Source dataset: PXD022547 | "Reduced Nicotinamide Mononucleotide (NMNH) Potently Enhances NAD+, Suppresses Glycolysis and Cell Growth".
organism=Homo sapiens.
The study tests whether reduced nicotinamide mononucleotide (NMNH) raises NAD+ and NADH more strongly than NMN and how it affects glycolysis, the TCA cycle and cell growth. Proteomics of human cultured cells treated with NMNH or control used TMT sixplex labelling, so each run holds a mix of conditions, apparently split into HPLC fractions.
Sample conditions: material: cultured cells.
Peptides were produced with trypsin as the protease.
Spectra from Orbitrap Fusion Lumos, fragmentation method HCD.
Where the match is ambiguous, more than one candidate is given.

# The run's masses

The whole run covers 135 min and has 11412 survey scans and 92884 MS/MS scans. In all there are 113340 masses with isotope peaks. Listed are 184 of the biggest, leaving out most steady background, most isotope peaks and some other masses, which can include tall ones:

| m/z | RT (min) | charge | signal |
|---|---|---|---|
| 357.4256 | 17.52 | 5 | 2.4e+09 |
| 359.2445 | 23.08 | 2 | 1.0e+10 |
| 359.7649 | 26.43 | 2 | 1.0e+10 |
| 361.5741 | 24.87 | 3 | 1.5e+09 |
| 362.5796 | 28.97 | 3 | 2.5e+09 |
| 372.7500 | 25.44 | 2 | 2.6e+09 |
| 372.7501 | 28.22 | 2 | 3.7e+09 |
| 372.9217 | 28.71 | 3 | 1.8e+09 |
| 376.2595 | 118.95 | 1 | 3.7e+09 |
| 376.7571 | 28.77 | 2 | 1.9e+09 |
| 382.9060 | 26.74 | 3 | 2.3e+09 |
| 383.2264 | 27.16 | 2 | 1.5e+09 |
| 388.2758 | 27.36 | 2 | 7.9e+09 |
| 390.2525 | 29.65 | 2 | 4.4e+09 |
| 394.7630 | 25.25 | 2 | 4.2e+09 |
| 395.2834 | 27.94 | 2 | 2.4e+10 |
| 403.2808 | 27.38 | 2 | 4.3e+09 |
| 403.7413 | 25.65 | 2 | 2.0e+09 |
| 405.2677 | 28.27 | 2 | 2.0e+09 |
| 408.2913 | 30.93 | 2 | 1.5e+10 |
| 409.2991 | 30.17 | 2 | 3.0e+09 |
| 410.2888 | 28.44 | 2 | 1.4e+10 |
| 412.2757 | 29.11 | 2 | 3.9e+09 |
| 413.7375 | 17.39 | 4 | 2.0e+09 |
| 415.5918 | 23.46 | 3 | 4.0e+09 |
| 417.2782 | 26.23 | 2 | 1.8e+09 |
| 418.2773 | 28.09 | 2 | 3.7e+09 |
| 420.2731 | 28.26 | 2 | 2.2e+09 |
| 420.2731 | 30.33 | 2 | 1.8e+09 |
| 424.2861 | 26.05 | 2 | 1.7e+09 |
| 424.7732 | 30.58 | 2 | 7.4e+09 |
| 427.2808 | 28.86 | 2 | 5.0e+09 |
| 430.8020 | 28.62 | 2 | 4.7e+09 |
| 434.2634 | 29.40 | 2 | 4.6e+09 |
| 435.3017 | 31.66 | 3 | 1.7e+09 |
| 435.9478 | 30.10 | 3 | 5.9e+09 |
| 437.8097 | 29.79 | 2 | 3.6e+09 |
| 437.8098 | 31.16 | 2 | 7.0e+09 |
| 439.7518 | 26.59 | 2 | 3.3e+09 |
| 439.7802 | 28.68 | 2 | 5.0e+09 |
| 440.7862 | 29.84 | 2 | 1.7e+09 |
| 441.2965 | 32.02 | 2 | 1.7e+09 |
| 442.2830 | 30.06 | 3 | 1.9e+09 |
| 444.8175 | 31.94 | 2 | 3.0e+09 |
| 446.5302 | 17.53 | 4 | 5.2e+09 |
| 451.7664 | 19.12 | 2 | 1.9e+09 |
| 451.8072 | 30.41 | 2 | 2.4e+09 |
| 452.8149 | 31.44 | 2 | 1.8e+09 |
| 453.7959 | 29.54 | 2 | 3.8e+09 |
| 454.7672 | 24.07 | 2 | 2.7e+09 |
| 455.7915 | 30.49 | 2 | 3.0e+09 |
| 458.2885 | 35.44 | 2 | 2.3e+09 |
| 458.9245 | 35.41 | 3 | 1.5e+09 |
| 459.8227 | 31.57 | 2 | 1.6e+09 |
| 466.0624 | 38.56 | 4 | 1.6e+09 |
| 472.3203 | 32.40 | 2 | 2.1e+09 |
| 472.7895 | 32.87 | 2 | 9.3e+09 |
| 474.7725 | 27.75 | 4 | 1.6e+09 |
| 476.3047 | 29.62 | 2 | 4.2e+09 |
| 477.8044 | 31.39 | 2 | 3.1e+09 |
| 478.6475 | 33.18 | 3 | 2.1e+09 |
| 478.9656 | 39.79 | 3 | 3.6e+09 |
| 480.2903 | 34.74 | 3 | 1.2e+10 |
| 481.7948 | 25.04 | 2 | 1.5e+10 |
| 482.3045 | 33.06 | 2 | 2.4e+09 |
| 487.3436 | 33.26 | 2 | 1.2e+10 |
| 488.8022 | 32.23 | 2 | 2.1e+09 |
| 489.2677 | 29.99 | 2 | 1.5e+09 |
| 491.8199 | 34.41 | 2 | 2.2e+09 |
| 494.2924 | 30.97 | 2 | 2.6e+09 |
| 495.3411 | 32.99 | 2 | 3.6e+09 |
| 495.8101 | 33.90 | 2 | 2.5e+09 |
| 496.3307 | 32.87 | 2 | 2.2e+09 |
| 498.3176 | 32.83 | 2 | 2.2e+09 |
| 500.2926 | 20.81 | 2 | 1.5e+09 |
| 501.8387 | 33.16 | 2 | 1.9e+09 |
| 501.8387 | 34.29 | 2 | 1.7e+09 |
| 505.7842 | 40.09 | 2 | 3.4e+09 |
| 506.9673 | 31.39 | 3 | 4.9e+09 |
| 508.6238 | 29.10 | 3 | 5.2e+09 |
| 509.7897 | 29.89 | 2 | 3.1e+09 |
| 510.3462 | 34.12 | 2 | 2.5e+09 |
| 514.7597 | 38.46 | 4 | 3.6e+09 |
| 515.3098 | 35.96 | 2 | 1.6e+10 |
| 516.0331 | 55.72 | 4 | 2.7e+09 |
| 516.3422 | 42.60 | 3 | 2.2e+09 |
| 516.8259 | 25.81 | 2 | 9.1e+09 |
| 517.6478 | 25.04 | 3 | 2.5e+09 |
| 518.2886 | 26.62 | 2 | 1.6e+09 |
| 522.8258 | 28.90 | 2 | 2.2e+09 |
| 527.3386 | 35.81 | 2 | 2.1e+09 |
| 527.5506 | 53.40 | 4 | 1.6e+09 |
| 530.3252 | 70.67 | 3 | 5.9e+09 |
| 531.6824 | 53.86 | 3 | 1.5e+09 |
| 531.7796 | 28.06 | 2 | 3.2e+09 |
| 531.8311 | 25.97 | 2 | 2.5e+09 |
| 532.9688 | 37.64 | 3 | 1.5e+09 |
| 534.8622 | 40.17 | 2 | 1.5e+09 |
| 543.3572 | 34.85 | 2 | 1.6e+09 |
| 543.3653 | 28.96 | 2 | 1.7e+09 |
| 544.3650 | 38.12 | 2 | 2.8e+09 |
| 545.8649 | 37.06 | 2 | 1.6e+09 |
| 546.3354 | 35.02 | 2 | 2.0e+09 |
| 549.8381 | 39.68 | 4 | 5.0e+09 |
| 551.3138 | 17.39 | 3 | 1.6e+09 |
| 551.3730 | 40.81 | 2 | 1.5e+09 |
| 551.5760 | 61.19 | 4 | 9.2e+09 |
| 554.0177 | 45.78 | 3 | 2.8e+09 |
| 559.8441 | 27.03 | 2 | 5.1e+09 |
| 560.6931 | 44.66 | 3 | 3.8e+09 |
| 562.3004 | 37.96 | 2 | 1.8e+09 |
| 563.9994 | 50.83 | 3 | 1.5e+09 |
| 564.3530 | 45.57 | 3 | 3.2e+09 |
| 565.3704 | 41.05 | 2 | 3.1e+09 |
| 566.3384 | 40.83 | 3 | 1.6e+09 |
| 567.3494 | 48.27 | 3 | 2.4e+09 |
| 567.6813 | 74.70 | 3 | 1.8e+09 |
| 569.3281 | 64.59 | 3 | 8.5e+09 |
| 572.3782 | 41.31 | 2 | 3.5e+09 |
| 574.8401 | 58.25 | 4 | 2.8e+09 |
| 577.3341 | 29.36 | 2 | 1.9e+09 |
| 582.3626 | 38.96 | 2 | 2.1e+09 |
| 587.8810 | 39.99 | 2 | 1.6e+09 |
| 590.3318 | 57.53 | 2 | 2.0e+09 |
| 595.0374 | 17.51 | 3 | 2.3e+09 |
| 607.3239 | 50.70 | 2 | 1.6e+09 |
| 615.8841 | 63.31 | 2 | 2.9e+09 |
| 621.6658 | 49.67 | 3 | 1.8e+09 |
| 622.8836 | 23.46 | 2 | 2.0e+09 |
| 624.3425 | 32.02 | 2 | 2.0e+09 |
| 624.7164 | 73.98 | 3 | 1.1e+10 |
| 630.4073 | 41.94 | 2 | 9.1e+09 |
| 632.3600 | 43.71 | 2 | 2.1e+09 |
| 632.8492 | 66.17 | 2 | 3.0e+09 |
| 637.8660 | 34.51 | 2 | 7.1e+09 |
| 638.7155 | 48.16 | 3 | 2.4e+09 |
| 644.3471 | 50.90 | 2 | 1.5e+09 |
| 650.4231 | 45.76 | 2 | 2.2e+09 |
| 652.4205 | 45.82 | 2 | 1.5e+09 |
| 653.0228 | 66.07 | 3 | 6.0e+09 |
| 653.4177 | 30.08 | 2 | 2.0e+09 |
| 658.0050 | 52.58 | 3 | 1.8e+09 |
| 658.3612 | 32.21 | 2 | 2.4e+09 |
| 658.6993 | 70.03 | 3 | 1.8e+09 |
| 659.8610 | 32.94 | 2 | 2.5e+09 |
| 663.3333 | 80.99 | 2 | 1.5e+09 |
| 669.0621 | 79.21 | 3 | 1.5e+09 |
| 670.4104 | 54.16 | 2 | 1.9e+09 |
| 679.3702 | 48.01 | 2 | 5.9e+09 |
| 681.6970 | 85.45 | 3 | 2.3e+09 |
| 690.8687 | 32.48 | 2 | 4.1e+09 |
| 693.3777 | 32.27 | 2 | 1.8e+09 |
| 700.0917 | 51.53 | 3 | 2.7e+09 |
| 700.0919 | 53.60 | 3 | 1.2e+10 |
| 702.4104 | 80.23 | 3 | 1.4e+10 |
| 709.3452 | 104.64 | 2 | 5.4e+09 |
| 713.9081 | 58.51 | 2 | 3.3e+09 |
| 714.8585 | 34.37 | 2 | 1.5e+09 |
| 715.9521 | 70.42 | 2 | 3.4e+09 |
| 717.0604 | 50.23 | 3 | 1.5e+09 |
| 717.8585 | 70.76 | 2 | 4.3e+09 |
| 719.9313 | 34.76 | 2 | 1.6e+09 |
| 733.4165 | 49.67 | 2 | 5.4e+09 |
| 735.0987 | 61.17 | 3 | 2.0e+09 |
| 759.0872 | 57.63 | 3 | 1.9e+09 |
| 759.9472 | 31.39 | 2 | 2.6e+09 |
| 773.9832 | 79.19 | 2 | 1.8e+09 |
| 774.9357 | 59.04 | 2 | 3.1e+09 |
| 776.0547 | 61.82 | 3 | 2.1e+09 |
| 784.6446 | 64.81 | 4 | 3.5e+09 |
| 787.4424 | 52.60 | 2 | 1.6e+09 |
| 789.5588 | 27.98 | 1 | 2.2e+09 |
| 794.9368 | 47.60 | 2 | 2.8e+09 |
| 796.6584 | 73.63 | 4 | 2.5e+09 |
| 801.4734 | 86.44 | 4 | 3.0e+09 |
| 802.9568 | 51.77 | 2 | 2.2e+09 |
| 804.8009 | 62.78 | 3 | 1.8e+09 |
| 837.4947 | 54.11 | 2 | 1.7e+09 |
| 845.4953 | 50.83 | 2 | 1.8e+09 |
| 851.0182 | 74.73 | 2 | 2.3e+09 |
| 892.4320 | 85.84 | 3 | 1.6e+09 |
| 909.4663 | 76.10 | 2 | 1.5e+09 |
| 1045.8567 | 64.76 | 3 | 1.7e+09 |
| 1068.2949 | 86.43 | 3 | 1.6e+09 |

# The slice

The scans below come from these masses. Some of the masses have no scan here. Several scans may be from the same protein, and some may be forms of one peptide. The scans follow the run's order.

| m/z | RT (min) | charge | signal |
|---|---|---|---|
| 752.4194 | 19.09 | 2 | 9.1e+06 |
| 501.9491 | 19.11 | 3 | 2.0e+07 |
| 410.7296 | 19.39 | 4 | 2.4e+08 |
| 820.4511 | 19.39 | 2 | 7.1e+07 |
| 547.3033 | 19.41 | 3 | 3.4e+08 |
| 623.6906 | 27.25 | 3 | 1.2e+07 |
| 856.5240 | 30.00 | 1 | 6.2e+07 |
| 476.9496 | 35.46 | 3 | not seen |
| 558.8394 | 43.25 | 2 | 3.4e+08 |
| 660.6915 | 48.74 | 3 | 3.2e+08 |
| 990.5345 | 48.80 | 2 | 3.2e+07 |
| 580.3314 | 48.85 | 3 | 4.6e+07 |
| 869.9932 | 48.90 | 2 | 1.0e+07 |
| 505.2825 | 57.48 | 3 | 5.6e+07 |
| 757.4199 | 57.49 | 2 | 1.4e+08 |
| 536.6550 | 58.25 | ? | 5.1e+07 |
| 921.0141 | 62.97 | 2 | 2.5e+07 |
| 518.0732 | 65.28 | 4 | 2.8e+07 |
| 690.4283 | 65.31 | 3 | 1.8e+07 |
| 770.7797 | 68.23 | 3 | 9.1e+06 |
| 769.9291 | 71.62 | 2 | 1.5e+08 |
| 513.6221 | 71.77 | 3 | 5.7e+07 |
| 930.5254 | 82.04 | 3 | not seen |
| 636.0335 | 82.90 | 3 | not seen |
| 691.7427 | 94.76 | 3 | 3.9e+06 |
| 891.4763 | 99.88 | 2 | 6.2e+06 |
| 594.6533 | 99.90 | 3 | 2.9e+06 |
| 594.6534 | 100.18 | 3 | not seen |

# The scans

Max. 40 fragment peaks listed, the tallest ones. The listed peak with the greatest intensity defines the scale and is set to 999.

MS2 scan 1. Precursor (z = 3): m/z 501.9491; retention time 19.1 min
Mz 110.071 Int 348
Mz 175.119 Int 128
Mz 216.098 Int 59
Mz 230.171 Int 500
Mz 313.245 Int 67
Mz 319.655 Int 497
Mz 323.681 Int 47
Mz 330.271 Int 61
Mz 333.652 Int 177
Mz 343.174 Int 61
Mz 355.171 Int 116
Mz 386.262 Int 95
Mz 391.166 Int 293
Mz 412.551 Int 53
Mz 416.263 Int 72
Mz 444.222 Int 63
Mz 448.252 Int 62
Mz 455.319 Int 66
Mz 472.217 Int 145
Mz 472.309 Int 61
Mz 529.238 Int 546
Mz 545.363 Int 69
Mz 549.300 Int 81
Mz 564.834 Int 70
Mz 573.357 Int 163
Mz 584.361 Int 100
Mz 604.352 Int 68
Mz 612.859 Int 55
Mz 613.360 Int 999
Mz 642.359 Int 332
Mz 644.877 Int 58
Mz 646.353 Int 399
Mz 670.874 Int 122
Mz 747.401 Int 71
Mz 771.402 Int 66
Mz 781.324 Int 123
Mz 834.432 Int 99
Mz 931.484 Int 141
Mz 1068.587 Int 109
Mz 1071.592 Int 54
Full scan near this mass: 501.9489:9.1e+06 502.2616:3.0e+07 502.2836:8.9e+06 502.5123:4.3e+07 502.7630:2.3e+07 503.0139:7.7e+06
Likeliest peptide: TNK(tmt)PSTPTTATR
How sure: firm
Source protein: Spastin (SPAST, Q9UBP0)
Annotated peaks: 175.119 = y1 | 216.098 = b2 | 230.171 = cleaved tag | 323.681 = y6++ | 448.252 = y4 | 545.363 = a3 | 549.300 = y5 | 573.357 = b3 | 644.877 = y10++ | 646.353 = y6 | 747.401 = y7 | 834.432 = y8 | 931.484 = y9

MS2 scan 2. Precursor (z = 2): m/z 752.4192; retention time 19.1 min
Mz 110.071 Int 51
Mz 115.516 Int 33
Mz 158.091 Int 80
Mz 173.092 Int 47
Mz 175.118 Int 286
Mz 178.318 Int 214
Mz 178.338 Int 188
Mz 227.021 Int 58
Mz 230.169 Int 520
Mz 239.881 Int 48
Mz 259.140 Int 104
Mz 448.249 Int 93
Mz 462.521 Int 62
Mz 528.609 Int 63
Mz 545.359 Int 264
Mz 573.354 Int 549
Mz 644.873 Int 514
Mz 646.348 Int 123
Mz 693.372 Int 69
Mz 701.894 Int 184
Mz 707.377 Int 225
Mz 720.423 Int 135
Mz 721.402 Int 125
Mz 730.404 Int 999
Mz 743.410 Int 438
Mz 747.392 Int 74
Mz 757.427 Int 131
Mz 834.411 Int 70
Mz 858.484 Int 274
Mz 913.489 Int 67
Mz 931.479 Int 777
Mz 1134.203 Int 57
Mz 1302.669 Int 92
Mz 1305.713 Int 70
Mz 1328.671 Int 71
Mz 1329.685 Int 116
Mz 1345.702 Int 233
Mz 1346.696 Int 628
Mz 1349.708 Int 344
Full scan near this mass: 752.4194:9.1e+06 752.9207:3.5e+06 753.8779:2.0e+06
Same neutral mass as scan 1, in a different charge state and at about the same time. Shared peaks include that scan's b3, y1, y4, y6, y7, y9 and y10++.
Likeliest peptide: TNK(tmt)PSTPTTATR
How sure: firm
Source protein: Spastin (SPAST, Q9UBP0)
Annotated peaks: 158.091 = y1-NH3 | 173.092 = TA internal | 175.118 = y1 | 230.169 = cleaved tag | 259.140 = y2-NH3 | 448.249 = y4 | 545.359 = a3 | 573.354 = b3 | 644.873 = y10++ | 646.348 = y6 | 701.894 = y11++ | 743.410 = p-H2O++ | 747.392 = y7 | 858.484 = b6 | 931.479 = y9

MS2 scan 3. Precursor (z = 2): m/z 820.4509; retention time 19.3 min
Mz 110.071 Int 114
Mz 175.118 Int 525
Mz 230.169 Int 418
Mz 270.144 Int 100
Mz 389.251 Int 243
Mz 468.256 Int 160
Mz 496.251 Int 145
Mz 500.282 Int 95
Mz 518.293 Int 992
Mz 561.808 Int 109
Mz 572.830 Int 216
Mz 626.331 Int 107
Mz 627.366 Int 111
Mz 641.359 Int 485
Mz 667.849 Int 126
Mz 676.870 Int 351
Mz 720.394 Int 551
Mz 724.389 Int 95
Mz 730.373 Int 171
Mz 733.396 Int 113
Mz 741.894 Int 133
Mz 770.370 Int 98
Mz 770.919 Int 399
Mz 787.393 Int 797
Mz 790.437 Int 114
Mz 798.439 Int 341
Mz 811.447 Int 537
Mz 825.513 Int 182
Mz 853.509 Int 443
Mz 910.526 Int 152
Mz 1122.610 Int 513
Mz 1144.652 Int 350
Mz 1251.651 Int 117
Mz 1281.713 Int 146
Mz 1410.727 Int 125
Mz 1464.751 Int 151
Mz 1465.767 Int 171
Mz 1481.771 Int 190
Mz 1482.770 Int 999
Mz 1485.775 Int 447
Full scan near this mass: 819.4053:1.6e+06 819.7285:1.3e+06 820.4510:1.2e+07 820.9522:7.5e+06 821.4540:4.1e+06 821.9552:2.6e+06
Likeliest peptide: VTSAHK(tmt)GPDETLR
How sure: firm
Source protein: Bifunctional phosphoribosylaminoimidazole carboxylase/phosphoribosylaminoimidazole succinocarboxamide synthetase (PAICS, P22234)
Annotated peaks: 110.071 = H immonium | 175.118 = y1 | 230.169 = cleaved tag | 270.144 = b3-H2O | 389.251 = y3 | 468.256 = a5 | 496.251 = b5 | 500.282 = y4-H2O | 518.293 = y4 | 561.808 = b9++ | 572.830 = y8++ | 626.331 = b10++ | 627.366 = K(tmt)GPD internal | 641.359 = y9++ | 667.849 = b11-H2O++ | 720.394 = y11++ | 724.389 = b12-H2O++ | 730.373 = y6 | 733.396 = b12++ | 770.370 = y7-NH3 | 770.919 = y12++ | 787.393 = y7 | 811.447 = p-H2O++ | 825.513 = a6 | 853.509 = b6 | 910.526 = b7 | 1122.610 = b9 | 1144.652 = y8 | 1251.651 = b10 | 1281.713 = y9

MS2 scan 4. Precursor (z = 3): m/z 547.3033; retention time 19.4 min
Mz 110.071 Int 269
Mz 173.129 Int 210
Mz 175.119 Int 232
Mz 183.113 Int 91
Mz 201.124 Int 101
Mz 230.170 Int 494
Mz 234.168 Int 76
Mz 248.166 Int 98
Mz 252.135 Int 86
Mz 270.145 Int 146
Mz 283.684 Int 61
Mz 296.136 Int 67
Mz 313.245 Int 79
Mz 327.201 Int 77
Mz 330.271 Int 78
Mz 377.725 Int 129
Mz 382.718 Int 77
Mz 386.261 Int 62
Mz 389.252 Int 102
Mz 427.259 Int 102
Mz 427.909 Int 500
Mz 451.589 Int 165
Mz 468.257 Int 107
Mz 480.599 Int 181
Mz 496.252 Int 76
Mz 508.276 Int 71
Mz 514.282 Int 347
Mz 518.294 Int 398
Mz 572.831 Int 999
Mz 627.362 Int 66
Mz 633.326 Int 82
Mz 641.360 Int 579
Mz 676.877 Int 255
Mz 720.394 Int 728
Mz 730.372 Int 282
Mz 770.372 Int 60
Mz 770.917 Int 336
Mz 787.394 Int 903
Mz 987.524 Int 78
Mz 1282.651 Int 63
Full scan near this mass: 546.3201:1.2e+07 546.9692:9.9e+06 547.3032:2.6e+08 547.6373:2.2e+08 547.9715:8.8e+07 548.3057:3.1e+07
The same neutral mass as scan 3, at another charge and at about the same time. Recurring here: that scan's y3, y4, y6, y7, y8++, y9++, y11++ and y12++.
Likeliest peptide: VTSAHK(tmt)GPDETLR
How sure: firm
Source protein: Bifunctional phosphoribosylaminoimidazole carboxylase/phosphoribosylaminoimidazole succinocarboxamide synthetase (PAICS, P22234)
Annotated peaks: 110.071 = H immonium | 173.129 = a2 | 175.119 = y1 | 183.113 = b2-H2O | 201.124 = b2 | 230.170 = cleaved tag | 270.145 = b3-H2O | 296.136 = SAH internal | 389.252 = y3 | 427.259 = b6++ | 451.589 = y10+++ | 468.257 = a5 | 480.599 = y11+++ | 496.252 = b5 | 514.282 = y12+++ | 518.294 = y4 | 572.831 = y8++ | 627.362 = K(tmt)GPD internal | 633.326 = y5 | 641.360 = y9++ | 676.877 = y10++ | 720.394 = y11++ | 730.372 = y6 | 770.372 = y7-NH3 | 770.917 = y12++ | 787.394 = y7

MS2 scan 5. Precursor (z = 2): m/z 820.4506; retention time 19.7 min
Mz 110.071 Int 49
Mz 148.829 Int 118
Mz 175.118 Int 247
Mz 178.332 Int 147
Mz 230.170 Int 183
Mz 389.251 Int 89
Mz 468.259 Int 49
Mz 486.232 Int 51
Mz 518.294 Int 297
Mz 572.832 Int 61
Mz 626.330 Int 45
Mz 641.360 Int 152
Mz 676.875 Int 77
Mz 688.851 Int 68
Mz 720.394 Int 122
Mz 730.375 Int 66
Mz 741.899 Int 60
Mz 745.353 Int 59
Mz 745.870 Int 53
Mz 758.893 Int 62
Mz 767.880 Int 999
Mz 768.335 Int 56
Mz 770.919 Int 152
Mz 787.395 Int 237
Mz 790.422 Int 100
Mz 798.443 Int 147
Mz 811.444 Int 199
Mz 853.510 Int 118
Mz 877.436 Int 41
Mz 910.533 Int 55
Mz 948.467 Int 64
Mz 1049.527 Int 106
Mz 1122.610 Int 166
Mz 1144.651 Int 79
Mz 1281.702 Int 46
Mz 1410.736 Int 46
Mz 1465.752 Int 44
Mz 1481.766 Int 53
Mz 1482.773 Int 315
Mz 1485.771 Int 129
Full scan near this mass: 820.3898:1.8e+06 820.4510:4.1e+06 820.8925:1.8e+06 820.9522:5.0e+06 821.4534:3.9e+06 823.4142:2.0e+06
Same precursor as scan 3 and at about the same time. Shared peaks include that scan's y6, y7, y8, y8++, y9, y9++, y11++ and y12++.
Likeliest peptide: VTSAHK(tmt)GPDETLR
How sure: firm
Source protein: Bifunctional phosphoribosylaminoimidazole carboxylase/phosphoribosylaminoimidazole succinocarboxamide synthetase (PAICS, P22234)
Annotated peaks: 110.071 = H immonium | 175.118 = y1 | 230.170 = cleaved tag | 389.251 = y3 | 518.294 = y4 | 572.832 = y8++ | 626.330 = b10++ | 641.360 = y9++ | 676.875 = y10++ | 720.394 = y11++ | 730.375 = y6 | 770.919 = y12++ | 787.395 = y7 | 811.444 = p-H2O++ | 853.510 = b6 | 910.533 = b7 | 1122.610 = b9 | 1144.651 = y8 | 1281.702 = y9

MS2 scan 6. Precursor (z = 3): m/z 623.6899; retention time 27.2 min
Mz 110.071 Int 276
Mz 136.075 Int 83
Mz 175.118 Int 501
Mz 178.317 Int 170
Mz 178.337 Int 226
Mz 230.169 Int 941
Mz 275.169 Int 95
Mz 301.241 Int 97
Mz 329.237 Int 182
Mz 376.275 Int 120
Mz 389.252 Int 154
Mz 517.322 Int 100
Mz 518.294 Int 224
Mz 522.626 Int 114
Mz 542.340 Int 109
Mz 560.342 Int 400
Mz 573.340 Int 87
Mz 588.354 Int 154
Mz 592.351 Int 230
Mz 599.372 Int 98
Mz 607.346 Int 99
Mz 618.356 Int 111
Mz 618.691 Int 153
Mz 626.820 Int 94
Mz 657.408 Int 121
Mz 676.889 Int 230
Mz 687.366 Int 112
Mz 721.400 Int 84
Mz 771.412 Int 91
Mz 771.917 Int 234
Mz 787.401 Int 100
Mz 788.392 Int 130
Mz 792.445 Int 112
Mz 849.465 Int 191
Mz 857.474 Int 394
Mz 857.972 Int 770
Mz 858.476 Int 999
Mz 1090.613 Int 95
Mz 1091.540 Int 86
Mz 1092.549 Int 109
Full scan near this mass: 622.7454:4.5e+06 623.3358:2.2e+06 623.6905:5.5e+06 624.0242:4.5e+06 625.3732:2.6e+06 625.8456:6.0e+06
Against scan 4, this peptide measures about 229.16 Da heavier. Recurring here: that scan's y1, y3, y4, y7 and y10++.
Likeliest peptide: (tmt)-VTSAHK(tmt)GPDETLR
How sure: firm
Source protein: Bifunctional phosphoribosylaminoimidazole carboxylase/phosphoribosylaminoimidazole succinocarboxamide synthetase (PAICS, P22234)
Annotated peaks: 110.071 = H immonium | 175.118 = y1 | 230.169 = cleaved tag | 301.241 = a1 | 329.237 = b1 | 389.252 = y3 | 517.322 = b3 | 518.294 = y4 | 588.354 = b4 | 676.889 = y10++ | 787.401 = y7

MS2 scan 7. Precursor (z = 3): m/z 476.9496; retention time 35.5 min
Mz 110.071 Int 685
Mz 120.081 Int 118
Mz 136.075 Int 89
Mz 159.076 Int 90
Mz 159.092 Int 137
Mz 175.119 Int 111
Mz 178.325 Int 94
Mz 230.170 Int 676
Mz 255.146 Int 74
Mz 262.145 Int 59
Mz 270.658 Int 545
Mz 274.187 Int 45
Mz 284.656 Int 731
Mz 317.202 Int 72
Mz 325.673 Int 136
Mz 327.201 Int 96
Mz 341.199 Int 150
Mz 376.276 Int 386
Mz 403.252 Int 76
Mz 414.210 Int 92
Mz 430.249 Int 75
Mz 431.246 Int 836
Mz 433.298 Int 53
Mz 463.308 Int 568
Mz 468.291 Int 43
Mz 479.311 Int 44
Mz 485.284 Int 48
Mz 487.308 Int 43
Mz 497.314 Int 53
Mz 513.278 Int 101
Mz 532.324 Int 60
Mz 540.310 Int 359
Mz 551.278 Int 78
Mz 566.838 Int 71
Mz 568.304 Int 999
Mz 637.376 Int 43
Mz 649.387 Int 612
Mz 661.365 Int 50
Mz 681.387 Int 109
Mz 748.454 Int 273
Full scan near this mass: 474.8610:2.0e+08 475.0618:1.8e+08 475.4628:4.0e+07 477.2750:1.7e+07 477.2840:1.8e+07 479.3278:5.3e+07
Likeliest peptide: (tmt)-SNHLVWSK(tmt)
How sure: firm
Source protein: Bifunctional phosphoribosylaminoimidazole carboxylase/phosphoribosylaminoimidazole succinocarboxamide synthetase (PAICS, P22234)
Annotated peaks: 110.071 = H immonium | 159.092 = W immonium | 230.170 = cleaved tag | 284.656 = b3++ | 317.202 = b1 | 341.199 = b4++ | 376.276 = y1 | 403.252 = a2 | 431.246 = b2 | 463.308 = y2 | 540.310 = a3 | 551.278 = b3-NH3 | 568.304 = b3 | 649.387 = y3 | 681.387 = b4 | 748.454 = y4

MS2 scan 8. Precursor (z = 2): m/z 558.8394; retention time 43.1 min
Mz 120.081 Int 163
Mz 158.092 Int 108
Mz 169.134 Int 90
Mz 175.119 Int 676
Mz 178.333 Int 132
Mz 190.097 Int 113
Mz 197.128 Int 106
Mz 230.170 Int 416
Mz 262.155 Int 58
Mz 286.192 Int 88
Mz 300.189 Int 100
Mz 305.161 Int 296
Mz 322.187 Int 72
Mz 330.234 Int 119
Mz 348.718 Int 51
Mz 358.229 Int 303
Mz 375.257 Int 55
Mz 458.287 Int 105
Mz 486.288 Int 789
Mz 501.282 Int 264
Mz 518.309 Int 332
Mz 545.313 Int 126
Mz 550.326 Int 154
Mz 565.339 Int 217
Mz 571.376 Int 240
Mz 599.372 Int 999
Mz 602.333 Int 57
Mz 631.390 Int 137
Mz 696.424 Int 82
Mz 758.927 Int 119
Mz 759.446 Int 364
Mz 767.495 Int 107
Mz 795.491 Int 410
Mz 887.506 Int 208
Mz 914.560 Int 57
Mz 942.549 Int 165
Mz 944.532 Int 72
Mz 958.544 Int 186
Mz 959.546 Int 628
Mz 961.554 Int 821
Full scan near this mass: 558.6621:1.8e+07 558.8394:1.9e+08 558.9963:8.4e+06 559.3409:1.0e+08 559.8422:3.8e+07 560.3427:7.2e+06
Likeliest peptide: (tmt)-QQIPVFR
How sure: firm
Source protein: Omega-amidase NIT2 (NIT2, Q9NQR4)
Annotated peaks: 120.081 = F immonium | 158.092 = y1-NH3 | 169.134 = PV-CO internal | 175.119 = y1 | 197.128 = PV internal | 230.170 = cleaved tag | 305.161 = y2-NH3 | 322.187 = y2 | 330.234 = a1 | 358.229 = b1 | 486.288 = b2 | 501.282 = y4-NH3 | 518.309 = y4 | 550.326 = p-NH3++ | 571.376 = a3 | 599.372 = b3 | 631.390 = y5 | 696.424 = b4 | 759.446 = y6 | 767.495 = a5 | 795.491 = b5

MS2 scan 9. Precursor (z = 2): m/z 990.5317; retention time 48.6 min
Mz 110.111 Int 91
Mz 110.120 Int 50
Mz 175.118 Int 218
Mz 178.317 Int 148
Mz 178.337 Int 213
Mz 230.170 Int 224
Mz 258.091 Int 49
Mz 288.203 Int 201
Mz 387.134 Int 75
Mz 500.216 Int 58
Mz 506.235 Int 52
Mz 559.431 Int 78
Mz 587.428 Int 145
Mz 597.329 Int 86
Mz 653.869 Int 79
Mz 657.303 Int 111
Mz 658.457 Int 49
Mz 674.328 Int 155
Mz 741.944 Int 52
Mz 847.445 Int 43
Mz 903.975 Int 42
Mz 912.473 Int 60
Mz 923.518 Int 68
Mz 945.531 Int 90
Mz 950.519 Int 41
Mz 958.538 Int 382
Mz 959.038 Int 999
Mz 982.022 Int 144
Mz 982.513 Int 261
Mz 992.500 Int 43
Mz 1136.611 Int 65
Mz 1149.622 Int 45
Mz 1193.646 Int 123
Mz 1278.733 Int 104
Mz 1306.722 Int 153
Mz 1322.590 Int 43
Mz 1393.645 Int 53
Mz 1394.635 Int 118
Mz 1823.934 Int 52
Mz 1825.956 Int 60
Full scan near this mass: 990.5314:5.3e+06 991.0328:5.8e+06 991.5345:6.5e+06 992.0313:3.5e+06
Likeliest peptide: (tmt)-K(tmt)AC(cam)GNFGIPC(cam)ELR
How sure: firm
Source protein: Bifunctional phosphoribosylaminoimidazole carboxylase/phosphoribosylaminoimidazole succinocarboxamide synthetase (PAICS, P22234)
Annotated peaks: 175.118 = y1 | 230.170 = cleaved tag | 288.203 = y2 | 387.134 = PC(cam)E internal | 500.216 = IPC(cam)E internal | 559.431 = a1 | 587.428 = b1 | 597.329 = b7++ | 653.869 = b8++ | 657.303 = y5-NH3 | 658.457 = b2 | 674.328 = y5 | 982.022 = p-NH3++ | 1136.611 = b6 | 1193.646 = b7 | 1278.733 = a8 | 1306.722 = b8 | 1322.590 = y11 | 1393.645 = y12

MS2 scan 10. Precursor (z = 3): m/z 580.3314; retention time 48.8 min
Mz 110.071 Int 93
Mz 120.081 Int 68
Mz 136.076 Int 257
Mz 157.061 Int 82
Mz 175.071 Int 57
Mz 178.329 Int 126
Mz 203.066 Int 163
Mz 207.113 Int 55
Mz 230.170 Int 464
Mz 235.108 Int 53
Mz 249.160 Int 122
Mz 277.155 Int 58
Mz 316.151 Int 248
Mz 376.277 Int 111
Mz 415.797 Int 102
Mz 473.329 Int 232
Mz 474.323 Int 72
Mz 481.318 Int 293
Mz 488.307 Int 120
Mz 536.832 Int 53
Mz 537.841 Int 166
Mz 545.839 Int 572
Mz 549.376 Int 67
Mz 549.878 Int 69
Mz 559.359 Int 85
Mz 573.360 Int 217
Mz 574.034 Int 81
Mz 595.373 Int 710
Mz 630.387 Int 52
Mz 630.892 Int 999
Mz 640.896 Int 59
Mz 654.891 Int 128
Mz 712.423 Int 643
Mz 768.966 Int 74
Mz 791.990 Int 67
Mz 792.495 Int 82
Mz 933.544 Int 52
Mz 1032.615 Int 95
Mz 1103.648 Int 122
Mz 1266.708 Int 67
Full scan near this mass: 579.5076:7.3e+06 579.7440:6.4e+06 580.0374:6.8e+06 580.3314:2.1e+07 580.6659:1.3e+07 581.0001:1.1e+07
Likeliest peptide: SDLYAVEMK(tmt)K(tmt)P
How sure: firm
Source protein: Omega-amidase NIT2 (NIT2, Q9NQR4)
Annotated peaks: 136.076 = Y immonium | 175.071 = a2 | 203.066 = b2 | 207.113 = YA-CO internal | 230.170 = cleaved tag | 235.108 = YA internal | 249.160 = LY-CO internal | 277.155 = LY internal | 316.151 = b3 | 415.797 = y3++ | 473.329 = y2 | 481.318 = y4++ | 536.832 = y5-H2O++ | 545.839 = y5++ | 595.373 = y6++ | 630.892 = y7++ | 712.423 = y8++ | 768.966 = y9++

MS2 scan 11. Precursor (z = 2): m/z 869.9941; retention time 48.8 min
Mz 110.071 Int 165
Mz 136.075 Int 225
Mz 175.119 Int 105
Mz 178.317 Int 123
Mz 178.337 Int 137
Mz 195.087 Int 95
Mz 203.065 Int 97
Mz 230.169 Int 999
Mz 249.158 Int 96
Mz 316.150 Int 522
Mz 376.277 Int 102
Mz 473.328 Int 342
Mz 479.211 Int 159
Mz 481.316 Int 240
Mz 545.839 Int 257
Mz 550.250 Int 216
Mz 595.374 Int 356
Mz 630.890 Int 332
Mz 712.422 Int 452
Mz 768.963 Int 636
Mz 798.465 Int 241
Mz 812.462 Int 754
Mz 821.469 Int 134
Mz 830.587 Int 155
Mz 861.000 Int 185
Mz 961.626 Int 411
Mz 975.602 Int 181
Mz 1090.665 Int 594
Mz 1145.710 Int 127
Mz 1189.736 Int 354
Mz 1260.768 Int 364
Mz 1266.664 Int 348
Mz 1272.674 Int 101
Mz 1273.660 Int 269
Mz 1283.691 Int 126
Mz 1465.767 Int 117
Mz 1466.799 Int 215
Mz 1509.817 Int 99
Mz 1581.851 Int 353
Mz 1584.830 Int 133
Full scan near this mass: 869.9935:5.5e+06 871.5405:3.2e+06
Same neutral mass as scan 10, in a different charge state and at about the same time. Recurring here: that scan's b2, b3, y2, y5++, y6++, y7++, y8++ and y9++.
Likeliest peptide: SDLYAVEMK(tmt)K(tmt)P
How sure: firm
Source protein: Omega-amidase NIT2 (NIT2, Q9NQR4)
Annotated peaks: 136.075 = Y immonium | 203.065 = b2 | 230.169 = cleaved tag | 316.150 = b3 | 473.328 = y2 | 479.211 = b4 | 545.839 = y5++ | 550.250 = b5 | 595.374 = y6++ | 630.890 = y7++ | 712.422 = y8++ | 768.963 = y9++ | 812.462 = b10++ | 830.587 = y3 | 961.626 = y4 | 975.602 = EMK(tmt)K(tmt) internal | 1090.665 = y5 | 1189.736 = y6 | 1260.768 = y7 | 1266.664 = b9

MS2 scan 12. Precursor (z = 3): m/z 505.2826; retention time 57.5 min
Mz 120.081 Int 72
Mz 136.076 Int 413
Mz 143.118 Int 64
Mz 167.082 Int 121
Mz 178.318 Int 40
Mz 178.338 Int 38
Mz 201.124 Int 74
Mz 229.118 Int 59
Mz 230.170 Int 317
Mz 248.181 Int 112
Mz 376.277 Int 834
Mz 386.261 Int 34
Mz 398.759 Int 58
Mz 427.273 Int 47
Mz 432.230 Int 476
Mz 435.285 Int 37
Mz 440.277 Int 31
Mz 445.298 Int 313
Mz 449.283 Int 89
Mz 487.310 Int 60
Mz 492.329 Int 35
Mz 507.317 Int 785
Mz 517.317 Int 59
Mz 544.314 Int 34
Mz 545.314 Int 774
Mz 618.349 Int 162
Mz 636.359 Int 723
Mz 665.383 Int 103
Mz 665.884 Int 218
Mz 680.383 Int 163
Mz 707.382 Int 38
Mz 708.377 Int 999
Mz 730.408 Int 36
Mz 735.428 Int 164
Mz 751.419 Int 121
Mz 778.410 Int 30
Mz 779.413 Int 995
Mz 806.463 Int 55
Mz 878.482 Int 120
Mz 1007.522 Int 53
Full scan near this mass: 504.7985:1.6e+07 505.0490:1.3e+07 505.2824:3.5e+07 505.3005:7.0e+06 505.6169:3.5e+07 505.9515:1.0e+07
Likeliest peptide: (tmt)-SDLYAVEMK(tmt)
How sure: firm
Source protein: Omega-amidase NIT2 (NIT2, Q9NQR4)
Annotated peaks: 136.076 = Y immonium | 201.124 = DL-CO internal | 229.118 = DL internal | 230.170 = cleaved tag | 376.277 = y1 | 432.230 = b2 | 507.317 = y2 | 517.317 = a3 | 545.314 = b3 | 618.349 = y3-H2O | 636.359 = y3 | 680.383 = a4 | 708.377 = b4 | 735.428 = y4 | 751.419 = a5 | 779.413 = b5 | 806.463 = y5 | 878.482 = b6 | 1007.522 = b7

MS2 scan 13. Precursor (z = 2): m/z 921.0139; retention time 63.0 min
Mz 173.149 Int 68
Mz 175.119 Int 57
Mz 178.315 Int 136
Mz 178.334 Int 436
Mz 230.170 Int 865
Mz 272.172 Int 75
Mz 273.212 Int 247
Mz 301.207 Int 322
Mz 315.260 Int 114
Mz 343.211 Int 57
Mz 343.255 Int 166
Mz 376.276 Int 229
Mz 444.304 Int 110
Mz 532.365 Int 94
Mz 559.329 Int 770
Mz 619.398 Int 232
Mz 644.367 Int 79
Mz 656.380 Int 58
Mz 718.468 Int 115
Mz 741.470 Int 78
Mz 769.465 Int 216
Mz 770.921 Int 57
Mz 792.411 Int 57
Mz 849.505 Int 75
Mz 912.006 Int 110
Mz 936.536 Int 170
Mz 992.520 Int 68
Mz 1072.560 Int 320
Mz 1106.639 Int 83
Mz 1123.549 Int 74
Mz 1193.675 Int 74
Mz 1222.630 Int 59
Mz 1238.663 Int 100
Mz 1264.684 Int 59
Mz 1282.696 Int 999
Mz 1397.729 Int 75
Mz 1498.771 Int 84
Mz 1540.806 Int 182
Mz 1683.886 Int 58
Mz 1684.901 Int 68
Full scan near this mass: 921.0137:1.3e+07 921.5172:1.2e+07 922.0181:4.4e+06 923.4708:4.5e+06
Likeliest peptide: (tmt)-APSYSGLSMVSGVK(tmt)
How sure: firm
Source protein: Spastin (SPAST, Q9UBP0)
Annotated peaks: 230.170 = cleaved tag | 273.212 = a1 | 301.207 = b1 | 376.276 = y1 | 532.365 = y3 | 619.398 = y4 | 718.468 = y5 | 770.921 = y13++ | 792.411 = b6 | 849.505 = y6 | 912.006 = p-H2O++ | 936.536 = y7 | 992.520 = b8 | 1106.639 = y9 | 1123.549 = b9 | 1193.675 = y10 | 1222.630 = b10 | 1540.806 = y13
Likely interfering peptide: (tmt)-LTDPIPTTETSIAPR, charge 2, m/z 921.01; its peaks: 175.119 = y1 | 272.172 = y2 | 343.211 = y3 | 444.304 = b2 | 559.329 = b3 | 656.380 = b4 | 769.465 = b5 | 1072.560 = y10 | 1282.696 = y12 | 1397.729 = y13 | 1498.771 = y14

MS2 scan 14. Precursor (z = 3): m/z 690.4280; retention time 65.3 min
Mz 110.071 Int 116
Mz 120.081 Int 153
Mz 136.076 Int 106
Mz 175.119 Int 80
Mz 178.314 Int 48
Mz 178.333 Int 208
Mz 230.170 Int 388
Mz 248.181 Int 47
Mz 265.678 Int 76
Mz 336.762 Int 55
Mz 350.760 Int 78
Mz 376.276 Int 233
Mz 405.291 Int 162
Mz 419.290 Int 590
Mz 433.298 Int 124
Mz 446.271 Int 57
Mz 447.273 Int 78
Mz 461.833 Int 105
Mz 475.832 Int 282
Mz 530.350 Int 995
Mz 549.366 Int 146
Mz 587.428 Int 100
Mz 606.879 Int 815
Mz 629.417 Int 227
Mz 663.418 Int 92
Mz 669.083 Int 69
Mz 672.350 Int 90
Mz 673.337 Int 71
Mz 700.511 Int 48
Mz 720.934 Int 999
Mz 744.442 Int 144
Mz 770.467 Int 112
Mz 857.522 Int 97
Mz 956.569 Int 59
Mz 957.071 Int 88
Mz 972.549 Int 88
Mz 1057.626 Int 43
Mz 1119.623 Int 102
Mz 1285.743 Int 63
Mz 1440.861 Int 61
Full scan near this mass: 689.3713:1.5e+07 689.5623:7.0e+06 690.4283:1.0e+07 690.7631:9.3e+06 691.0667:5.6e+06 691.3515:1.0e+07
Likeliest peptide: (tmt)-K(tmt)IHLFDIDVPGK(tmt)
How sure: firm
Source protein: Omega-amidase NIT2 (NIT2, Q9NQR4)
Annotated peaks: 110.071 = H immonium | 120.081 = F immonium | 230.170 = cleaved tag | 265.678 = y3++ | 350.760 = b2++ | 376.276 = y1 | 419.290 = b3++ | 433.298 = y2 | 475.832 = b4++ | 530.350 = y3 | 549.366 = b5++ | 587.428 = b1 | 606.879 = b6++ | 629.417 = y4 | 663.418 = b7++ | 700.511 = b2 | 720.934 = b8++ | 744.442 = y5 | 770.467 = b9++ | 857.522 = y6 | 972.549 = y7 | 1119.623 = y8 | 1440.861 = b8

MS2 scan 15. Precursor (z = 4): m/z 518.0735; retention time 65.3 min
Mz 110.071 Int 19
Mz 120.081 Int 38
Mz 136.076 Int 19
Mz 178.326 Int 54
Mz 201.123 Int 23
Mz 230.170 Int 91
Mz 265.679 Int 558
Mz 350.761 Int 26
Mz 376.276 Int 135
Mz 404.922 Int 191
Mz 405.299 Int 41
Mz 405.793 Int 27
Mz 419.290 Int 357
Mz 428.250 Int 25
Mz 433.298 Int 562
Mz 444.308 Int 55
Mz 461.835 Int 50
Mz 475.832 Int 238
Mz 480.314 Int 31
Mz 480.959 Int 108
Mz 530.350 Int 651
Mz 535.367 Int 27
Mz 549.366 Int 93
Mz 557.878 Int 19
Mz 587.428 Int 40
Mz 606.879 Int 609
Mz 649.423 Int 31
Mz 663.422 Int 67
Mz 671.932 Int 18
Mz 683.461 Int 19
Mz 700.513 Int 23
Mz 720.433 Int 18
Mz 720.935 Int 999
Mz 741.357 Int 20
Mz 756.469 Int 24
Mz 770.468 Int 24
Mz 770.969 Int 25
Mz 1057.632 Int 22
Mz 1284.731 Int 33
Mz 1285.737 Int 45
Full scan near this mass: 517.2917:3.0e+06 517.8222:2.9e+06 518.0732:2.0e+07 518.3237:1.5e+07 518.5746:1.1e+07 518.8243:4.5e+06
The same neutral mass as scan 14, in a different charge state and at about the same time. The peaks in common include that scan's b6++, b7++, b8++, b9++, y1, y2, y3 and y3++.
Likeliest peptide: (tmt)-K(tmt)IHLFDIDVPGK(tmt)
How sure: firm
Source protein: Omega-amidase NIT2 (NIT2, Q9NQR4)
Annotated peaks: 110.071 = H immonium | 120.081 = F immonium | 230.170 = cleaved tag | 265.679 = y3++ | 350.761 = b2++ | 376.276 = y1 | 404.922 = b6+++ | 419.290 = b3++ | 433.298 = y2 | 475.832 = b4++ | 480.959 = b8+++ | 530.350 = y3 | 549.366 = b5++ | 587.428 = b1 | 606.879 = b6++ | 663.422 = b7++ | 700.513 = b2 | 720.935 = b8++ | 770.468 = b9++ | 770.969 = b9++ M+1

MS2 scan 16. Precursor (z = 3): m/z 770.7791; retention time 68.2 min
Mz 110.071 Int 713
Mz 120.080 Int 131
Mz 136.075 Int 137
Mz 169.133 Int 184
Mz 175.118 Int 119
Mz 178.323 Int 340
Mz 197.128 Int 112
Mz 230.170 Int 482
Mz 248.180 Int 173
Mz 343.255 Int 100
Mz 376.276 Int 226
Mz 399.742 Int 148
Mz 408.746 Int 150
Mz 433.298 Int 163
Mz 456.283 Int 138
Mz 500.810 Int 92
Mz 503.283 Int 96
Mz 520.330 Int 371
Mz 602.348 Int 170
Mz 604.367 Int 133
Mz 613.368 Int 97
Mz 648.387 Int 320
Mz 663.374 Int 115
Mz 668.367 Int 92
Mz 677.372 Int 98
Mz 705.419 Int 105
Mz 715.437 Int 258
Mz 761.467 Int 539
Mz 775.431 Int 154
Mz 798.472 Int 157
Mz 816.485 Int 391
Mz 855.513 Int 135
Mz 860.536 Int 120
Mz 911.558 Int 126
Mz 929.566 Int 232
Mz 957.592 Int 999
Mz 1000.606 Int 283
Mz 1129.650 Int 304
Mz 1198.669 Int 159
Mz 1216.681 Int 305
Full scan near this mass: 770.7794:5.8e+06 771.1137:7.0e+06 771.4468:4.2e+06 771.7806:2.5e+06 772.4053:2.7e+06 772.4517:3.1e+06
Likeliest peptide: (tmt)-IC(cam)VITLAESHPVLQSGK(tmt)
How sure: firm
Source protein: Protein Abitram (ABITRAM, Q9NX38)
Annotated peaks: 110.071 = H immonium | 169.133 = PV-CO internal | 197.128 = PV internal | 230.170 = cleaved tag | 343.255 = b1 | 376.276 = y1 | 433.298 = y2 | 503.283 = b2 | 520.330 = y3 | 602.348 = b3 | 648.387 = y4 | 668.367 = b10-H2O++ | 677.372 = b10++ | 715.437 = b4 | 761.467 = y5 | 775.431 = b12++ | 798.472 = b5-H2O | 816.485 = b5 | 860.536 = y6 | 911.558 = b6-H2O | 929.566 = b6 | 957.592 = y7 | 1000.606 = b7 | 1129.650 = b8 | 1198.669 = b9-H2O | 1216.681 = b9

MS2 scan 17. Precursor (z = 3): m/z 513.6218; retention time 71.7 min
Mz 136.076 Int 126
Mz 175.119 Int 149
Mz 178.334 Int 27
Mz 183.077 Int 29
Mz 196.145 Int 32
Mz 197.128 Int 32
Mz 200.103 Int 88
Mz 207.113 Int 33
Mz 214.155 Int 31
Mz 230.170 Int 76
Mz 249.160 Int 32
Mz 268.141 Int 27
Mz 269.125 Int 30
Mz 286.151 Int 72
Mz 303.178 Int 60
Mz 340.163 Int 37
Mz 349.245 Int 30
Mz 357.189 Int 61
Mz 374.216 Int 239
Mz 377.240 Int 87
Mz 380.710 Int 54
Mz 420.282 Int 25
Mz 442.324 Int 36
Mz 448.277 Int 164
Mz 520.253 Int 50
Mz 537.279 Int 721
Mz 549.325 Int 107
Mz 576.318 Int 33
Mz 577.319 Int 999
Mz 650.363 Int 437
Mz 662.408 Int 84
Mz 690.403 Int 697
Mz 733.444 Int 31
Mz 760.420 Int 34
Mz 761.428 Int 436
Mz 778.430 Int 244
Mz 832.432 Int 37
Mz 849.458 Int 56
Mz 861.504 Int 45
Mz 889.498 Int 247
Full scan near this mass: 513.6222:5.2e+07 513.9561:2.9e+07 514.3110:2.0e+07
Likeliest peptide: (tmt)-FAELAQIYAQR
How sure: firm
Source protein: Omega-amidase NIT2 (NIT2, Q9NQR4)
Annotated peaks: 136.076 = Y immonium | 175.119 = y1 | 200.103 = AQ internal | 230.170 = cleaved tag | 286.151 = y2-NH3 | 303.178 = y2 | 349.245 = a1 | 357.189 = y3-NH3 | 374.216 = y3 | 377.240 = b1 | 420.282 = a2 | 448.277 = b2 | 520.253 = y4-NH3 | 537.279 = y4 | 549.325 = a3 | 577.319 = b3 | 650.363 = y5 | 662.408 = a4 | 690.403 = b4 | 778.430 = y6 | 832.432 = y7-NH3 | 849.458 = y7 | 861.504 = a6 | 889.498 = b6

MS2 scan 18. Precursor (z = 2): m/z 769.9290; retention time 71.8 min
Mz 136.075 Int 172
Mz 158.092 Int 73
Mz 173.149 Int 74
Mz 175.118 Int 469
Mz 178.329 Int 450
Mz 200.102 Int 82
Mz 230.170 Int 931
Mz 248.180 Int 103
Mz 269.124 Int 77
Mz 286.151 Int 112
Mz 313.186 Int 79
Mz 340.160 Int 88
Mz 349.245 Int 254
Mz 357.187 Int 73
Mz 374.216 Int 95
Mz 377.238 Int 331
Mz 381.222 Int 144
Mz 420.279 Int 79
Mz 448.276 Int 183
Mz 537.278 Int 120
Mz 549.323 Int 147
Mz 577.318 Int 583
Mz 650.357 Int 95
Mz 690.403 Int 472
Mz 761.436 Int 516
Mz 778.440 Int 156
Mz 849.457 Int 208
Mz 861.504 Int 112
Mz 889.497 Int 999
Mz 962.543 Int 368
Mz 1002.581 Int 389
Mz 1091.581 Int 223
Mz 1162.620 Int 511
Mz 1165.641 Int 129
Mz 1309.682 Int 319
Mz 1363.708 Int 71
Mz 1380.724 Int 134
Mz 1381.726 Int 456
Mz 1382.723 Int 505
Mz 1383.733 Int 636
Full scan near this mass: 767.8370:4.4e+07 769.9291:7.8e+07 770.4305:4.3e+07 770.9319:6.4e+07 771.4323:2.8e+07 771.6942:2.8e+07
Same neutral mass as scan 17, at another charge and at about the same time. Shared peaks include that scan's b3, b4, b6, y1, y3, y4, y5 and y7.
Likeliest peptide: (tmt)-FAELAQIYAQR
How sure: firm
Source protein: Omega-amidase NIT2 (NIT2, Q9NQR4)
Annotated peaks: 136.075 = Y immonium | 158.092 = y1-NH3 | 175.118 = y1 | 200.102 = AQ internal | 230.170 = cleaved tag | 286.151 = y2-NH3 | 313.186 = LAQ internal | 349.245 = a1 | 357.187 = y3-NH3 | 374.216 = y3 | 377.238 = b1 | 420.279 = a2 | 448.276 = b2 | 537.278 = y4 | 549.323 = a3 | 577.318 = b3 | 650.357 = y5 | 690.403 = b4 | 761.436 = b5 | 849.457 = y7 | 861.504 = a6 | 889.497 = b6 | 962.543 = y8 | 1002.581 = b7 | 1091.581 = y9 | 1162.620 = y10 | 1165.641 = b8

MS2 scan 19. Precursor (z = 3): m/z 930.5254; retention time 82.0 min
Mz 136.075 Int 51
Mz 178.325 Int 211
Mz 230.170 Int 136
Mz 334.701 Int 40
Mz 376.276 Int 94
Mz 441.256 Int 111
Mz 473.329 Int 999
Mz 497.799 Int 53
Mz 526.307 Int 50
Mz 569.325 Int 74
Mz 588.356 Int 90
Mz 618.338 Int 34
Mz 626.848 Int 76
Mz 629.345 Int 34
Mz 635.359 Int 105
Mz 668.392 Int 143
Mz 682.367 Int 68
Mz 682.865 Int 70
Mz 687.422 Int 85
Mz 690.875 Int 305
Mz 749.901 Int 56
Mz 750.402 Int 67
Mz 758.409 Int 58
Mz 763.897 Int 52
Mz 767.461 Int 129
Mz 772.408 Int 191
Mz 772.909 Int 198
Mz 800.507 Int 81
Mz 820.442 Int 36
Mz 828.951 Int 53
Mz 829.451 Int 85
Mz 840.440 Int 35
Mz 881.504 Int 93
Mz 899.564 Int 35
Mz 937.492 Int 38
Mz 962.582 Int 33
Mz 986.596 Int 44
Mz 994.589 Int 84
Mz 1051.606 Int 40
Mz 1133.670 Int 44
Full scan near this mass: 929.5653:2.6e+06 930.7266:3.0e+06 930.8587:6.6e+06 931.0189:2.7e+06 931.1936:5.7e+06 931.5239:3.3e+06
Likeliest peptide: (tmt)-TTHVVNLGSNQYLFSVIVDPK(tmt)
How sure: firm
Source protein: NudC domain-containing protein 1 (NUDCD1, Q96RS6)
Annotated peaks: 136.075 = Y immonium | 230.170 = cleaved tag | 334.701 = b4++ | 376.276 = y1 | 441.256 = b6++ | 473.329 = y2 | 497.799 = b7++ | 526.307 = b8++ | 569.325 = b3 | 588.356 = y3 | 618.338 = b10-NH3++ | 626.848 = b10++ | 668.392 = b4 | 682.367 = b11-NH3++ | 682.865 = b11-NH3++ M+1 | 687.422 = y4 | 690.875 = b11++ | 763.897 = b12-NH3++ | 767.461 = b5 | 772.408 = b12++ | 772.909 = b12++ M+1 | 800.507 = y5 | 820.442 = b13-NH3++ | 828.951 = b13++ | 829.451 = b13++ M+1 | 881.504 = b6 | 937.492 = b15-NH3++ | 994.589 = b7 | 1051.606 = b8 | 1133.670 = y8

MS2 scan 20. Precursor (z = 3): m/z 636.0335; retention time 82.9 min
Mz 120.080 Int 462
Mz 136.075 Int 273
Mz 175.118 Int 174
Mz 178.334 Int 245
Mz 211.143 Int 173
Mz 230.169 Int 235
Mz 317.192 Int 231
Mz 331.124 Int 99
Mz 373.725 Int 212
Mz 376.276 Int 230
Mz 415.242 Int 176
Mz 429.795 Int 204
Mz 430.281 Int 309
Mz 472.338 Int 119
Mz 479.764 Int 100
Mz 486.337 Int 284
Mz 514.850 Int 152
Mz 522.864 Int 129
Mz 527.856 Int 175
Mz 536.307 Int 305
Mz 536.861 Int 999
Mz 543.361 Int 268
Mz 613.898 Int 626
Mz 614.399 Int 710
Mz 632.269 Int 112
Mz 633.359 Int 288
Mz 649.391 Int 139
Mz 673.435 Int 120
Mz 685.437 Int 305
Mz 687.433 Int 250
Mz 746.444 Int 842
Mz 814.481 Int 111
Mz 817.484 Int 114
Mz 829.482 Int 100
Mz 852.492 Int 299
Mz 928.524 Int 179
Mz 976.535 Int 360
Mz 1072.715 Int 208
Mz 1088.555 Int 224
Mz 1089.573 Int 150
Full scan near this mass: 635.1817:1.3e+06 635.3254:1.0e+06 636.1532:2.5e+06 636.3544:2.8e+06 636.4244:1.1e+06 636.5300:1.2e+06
Likeliest peptide: (tmt)-GAQFLTELAPLC(cam)K(tmt)
How sure: firm
Source protein: Protein Abitram (ABITRAM, Q9NX38)
Annotated peaks: 120.080 = F immonium | 230.169 = cleaved tag | 373.725 = y4++ | 376.276 = y1 | 536.307 = y2 | 633.359 = b4 | 649.391 = y3 | 746.444 = b5 | 817.484 = y5 | 829.482 = b6-H2O | 976.535 = b7

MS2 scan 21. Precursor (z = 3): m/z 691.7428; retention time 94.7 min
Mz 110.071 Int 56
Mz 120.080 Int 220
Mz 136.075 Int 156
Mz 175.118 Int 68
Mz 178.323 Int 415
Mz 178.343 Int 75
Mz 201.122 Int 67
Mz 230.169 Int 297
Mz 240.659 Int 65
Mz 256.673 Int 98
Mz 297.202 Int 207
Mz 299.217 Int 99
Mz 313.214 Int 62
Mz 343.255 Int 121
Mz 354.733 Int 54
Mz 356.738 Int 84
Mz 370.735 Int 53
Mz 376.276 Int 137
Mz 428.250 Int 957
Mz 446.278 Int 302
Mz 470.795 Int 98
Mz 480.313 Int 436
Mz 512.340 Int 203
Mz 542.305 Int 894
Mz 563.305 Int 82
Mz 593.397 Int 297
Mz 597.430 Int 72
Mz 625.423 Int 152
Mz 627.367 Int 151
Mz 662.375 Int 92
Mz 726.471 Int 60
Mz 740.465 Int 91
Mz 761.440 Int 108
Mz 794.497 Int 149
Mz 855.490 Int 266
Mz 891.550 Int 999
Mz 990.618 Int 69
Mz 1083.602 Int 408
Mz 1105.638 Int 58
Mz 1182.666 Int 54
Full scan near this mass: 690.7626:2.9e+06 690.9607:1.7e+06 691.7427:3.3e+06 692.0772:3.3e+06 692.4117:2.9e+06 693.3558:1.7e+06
Likeliest peptide: (tmt)-IHLFDIDVPGK(tmt)ITF
How sure: firm
Source protein: Omega-amidase NIT2 (NIT2, Q9NQR4)
Annotated peaks: 110.071 = H immonium | 120.080 = F immonium | 230.169 = cleaved tag | 240.659 = b2++ | 297.202 = b3++ | 343.255 = b1 | 370.735 = b4++ | 428.250 = b5++ | 446.278 = y6++ | 480.313 = b2 | 512.340 = PGK(tmt) internal | 542.305 = b7++ | 593.397 = b3 | 625.423 = PGK(tmt)I internal | 726.471 = PGK(tmt)IT internal | 740.465 = b4 | 794.497 = y5 | 855.490 = b5 | 891.550 = y6 | 990.618 = y7 | 1083.602 = b7 | 1105.638 = y8 | 1182.666 = b8

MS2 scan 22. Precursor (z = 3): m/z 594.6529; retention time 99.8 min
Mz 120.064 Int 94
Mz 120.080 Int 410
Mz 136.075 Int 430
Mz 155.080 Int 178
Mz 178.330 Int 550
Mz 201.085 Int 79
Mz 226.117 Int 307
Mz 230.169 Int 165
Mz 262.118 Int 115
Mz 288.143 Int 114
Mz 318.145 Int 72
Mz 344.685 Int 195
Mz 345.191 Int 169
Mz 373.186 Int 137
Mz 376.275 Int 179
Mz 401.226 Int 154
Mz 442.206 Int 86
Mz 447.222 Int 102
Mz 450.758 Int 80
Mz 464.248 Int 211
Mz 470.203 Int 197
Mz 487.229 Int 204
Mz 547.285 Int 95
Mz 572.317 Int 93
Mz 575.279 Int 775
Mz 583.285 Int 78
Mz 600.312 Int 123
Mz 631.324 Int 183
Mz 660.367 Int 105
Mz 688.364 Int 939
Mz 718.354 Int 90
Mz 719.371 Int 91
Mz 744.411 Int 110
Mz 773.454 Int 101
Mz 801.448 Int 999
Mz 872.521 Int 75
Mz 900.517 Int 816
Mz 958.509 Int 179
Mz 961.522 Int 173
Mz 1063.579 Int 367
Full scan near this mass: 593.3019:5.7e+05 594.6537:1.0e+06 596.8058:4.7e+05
Likeliest peptide: (tmt)-GC(cam)QLLVYPGAFNLT
How sure: firm
Source protein: Omega-amidase NIT2 (NIT2, Q9NQR4)
Annotated peaks: 120.064 = y1 | 120.080 = F immonium | 136.075 = Y immonium | 155.080 = PG internal | 226.117 = PGA internal | 230.169 = cleaved tag | 262.118 = FN internal | 318.145 = YPG internal | 373.186 = PGAF internal | 447.222 = b2 | 487.229 = PGAFN internal | 547.285 = a3 | 575.279 = b3 | 600.312 = PGAFNL internal | 660.367 = a4 | 688.364 = b4 | 719.371 = y7 | 773.454 = a5 | 801.448 = b5 | 872.521 = a6 | 900.517 = b6 | 1063.579 = b7

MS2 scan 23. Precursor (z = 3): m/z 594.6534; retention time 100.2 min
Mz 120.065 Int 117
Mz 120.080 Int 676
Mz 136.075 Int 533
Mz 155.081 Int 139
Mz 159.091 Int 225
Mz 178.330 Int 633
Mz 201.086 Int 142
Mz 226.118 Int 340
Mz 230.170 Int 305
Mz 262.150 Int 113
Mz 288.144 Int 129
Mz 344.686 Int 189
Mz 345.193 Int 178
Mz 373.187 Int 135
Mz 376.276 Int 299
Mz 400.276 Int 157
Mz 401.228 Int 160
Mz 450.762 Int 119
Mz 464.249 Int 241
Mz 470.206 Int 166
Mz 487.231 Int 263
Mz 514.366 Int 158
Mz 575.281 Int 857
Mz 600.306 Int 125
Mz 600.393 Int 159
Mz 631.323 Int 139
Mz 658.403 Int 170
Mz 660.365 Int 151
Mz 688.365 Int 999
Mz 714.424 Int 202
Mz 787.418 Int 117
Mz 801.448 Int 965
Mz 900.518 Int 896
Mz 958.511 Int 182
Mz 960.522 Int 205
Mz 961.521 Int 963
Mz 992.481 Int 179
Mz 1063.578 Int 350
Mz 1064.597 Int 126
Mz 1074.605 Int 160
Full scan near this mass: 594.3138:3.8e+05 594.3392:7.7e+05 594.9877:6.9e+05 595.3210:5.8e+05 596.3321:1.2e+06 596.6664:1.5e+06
The same precursor as scan 22 and at about the same time. Recurring here: that scan's b3, b4, b5, b6, b7 and y1.
Likeliest peptide: (tmt)-GC(cam)QLLVYPGAFNLT
How sure: good
Source protein: Omega-amidase NIT2 (NIT2, Q9NQR4)
Annotated peaks: 120.065 = y1 | 120.080 = F immonium | 136.075 = Y immonium | 155.081 = PG internal | 226.118 = PGA internal | 230.170 = cleaved tag | 373.187 = PGAF internal | 487.231 = PGAFN internal | 575.281 = b3 | 660.365 = a4 | 688.365 = b4 | 801.448 = b5 | 900.518 = b6 | 1063.578 = b7

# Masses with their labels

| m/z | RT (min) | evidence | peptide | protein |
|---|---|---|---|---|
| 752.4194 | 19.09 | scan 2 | TNK(tmt)PSTPTTATR | SPAST |
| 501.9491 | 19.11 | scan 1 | TNK(tmt)PSTPTTATR | SPAST |
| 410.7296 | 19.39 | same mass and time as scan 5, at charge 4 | VTSAHK(tmt)GPDETLR | PAICS |
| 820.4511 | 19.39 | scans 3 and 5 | VTSAHK(tmt)GPDETLR | PAICS |
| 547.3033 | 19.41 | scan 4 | VTSAHK(tmt)GPDETLR | PAICS |
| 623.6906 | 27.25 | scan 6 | (tmt)-VTSAHK(tmt)GPDETLR | PAICS |
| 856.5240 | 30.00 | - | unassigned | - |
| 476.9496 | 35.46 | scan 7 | (tmt)-SNHLVWSK(tmt) | PAICS |
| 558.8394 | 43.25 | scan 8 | (tmt)-QQIPVFR | NIT2 |
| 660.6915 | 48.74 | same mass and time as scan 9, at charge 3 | (tmt)-K(tmt)AC(cam)GNFGIPC(cam)ELR | PAICS |
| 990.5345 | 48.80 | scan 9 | (tmt)-K(tmt)AC(cam)GNFGIPC(cam)ELR | PAICS |
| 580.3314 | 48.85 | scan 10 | SDLYAVEMK(tmt)K(tmt)P | NIT2 |
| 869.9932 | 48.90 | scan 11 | SDLYAVEMK(tmt)K(tmt)P | NIT2 |
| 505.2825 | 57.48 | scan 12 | (tmt)-SDLYAVEMK(tmt) | NIT2 |
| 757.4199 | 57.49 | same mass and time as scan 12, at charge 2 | (tmt)-SDLYAVEMK(tmt) | NIT2 |
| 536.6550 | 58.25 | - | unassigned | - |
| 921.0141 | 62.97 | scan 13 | (tmt)-APSYSGLSMVSGVK(tmt) | SPAST |
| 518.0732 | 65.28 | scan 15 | (tmt)-K(tmt)IHLFDIDVPGK(tmt) | NIT2 |
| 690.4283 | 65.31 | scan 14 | (tmt)-K(tmt)IHLFDIDVPGK(tmt) | NIT2 |
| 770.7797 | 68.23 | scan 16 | (tmt)-IC(cam)VITLAESHPVLQSGK(tmt) | ABITRAM |
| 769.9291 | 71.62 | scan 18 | (tmt)-FAELAQIYAQR | NIT2 |
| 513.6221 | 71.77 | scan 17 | (tmt)-FAELAQIYAQR | NIT2 |
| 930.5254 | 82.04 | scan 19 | (tmt)-TTHVVNLGSNQYLFSVIVDPK(tmt) | NUDCD1 |
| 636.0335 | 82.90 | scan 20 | (tmt)-GAQFLTELAPLC(cam)K(tmt) | ABITRAM |
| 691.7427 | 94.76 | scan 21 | (tmt)-IHLFDIDVPGK(tmt)ITF | NIT2 |
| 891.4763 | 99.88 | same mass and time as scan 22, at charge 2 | (tmt)-GC(cam)QLLVYPGAFNLT | NIT2 |
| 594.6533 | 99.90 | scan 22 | (tmt)-GC(cam)QLLVYPGAFNLT | NIT2 |
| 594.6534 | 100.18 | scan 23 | (tmt)-GC(cam)QLLVYPGAFNLT | NIT2 |

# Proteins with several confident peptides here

- Scans 1, 2 and 13: 2 peptides of Spastin (SPAST, Q9UBP0). These scans cover residues 266-279 and 298-309 of its 616 residues.
- Scans 3, 4, 5, 6, 7 and 9: 3 peptides of Bifunctional phosphoribosylaminoimidazole carboxylase/phosphoribosylaminoimidazole succinocarboxamide synthetase (PAICS, P22234). These scans cover residues 286-311 and 394-401 of its 425 residues.
- Scans 8, 10, 11, 12, 14, 15, 17, 18, 21, 22 and 23: 7 peptides of Omega-amidase NIT2 (NIT2, Q9NQR4). These scans cover residues 112-126, 158-182, 256-262 and 266-276 of its 276 residues.
- Scans 16 and 20: 2 peptides of Protein Abitram (ABITRAM, Q9NX38). These scans cover residues 45-61 and 88-100 of its 181 residues.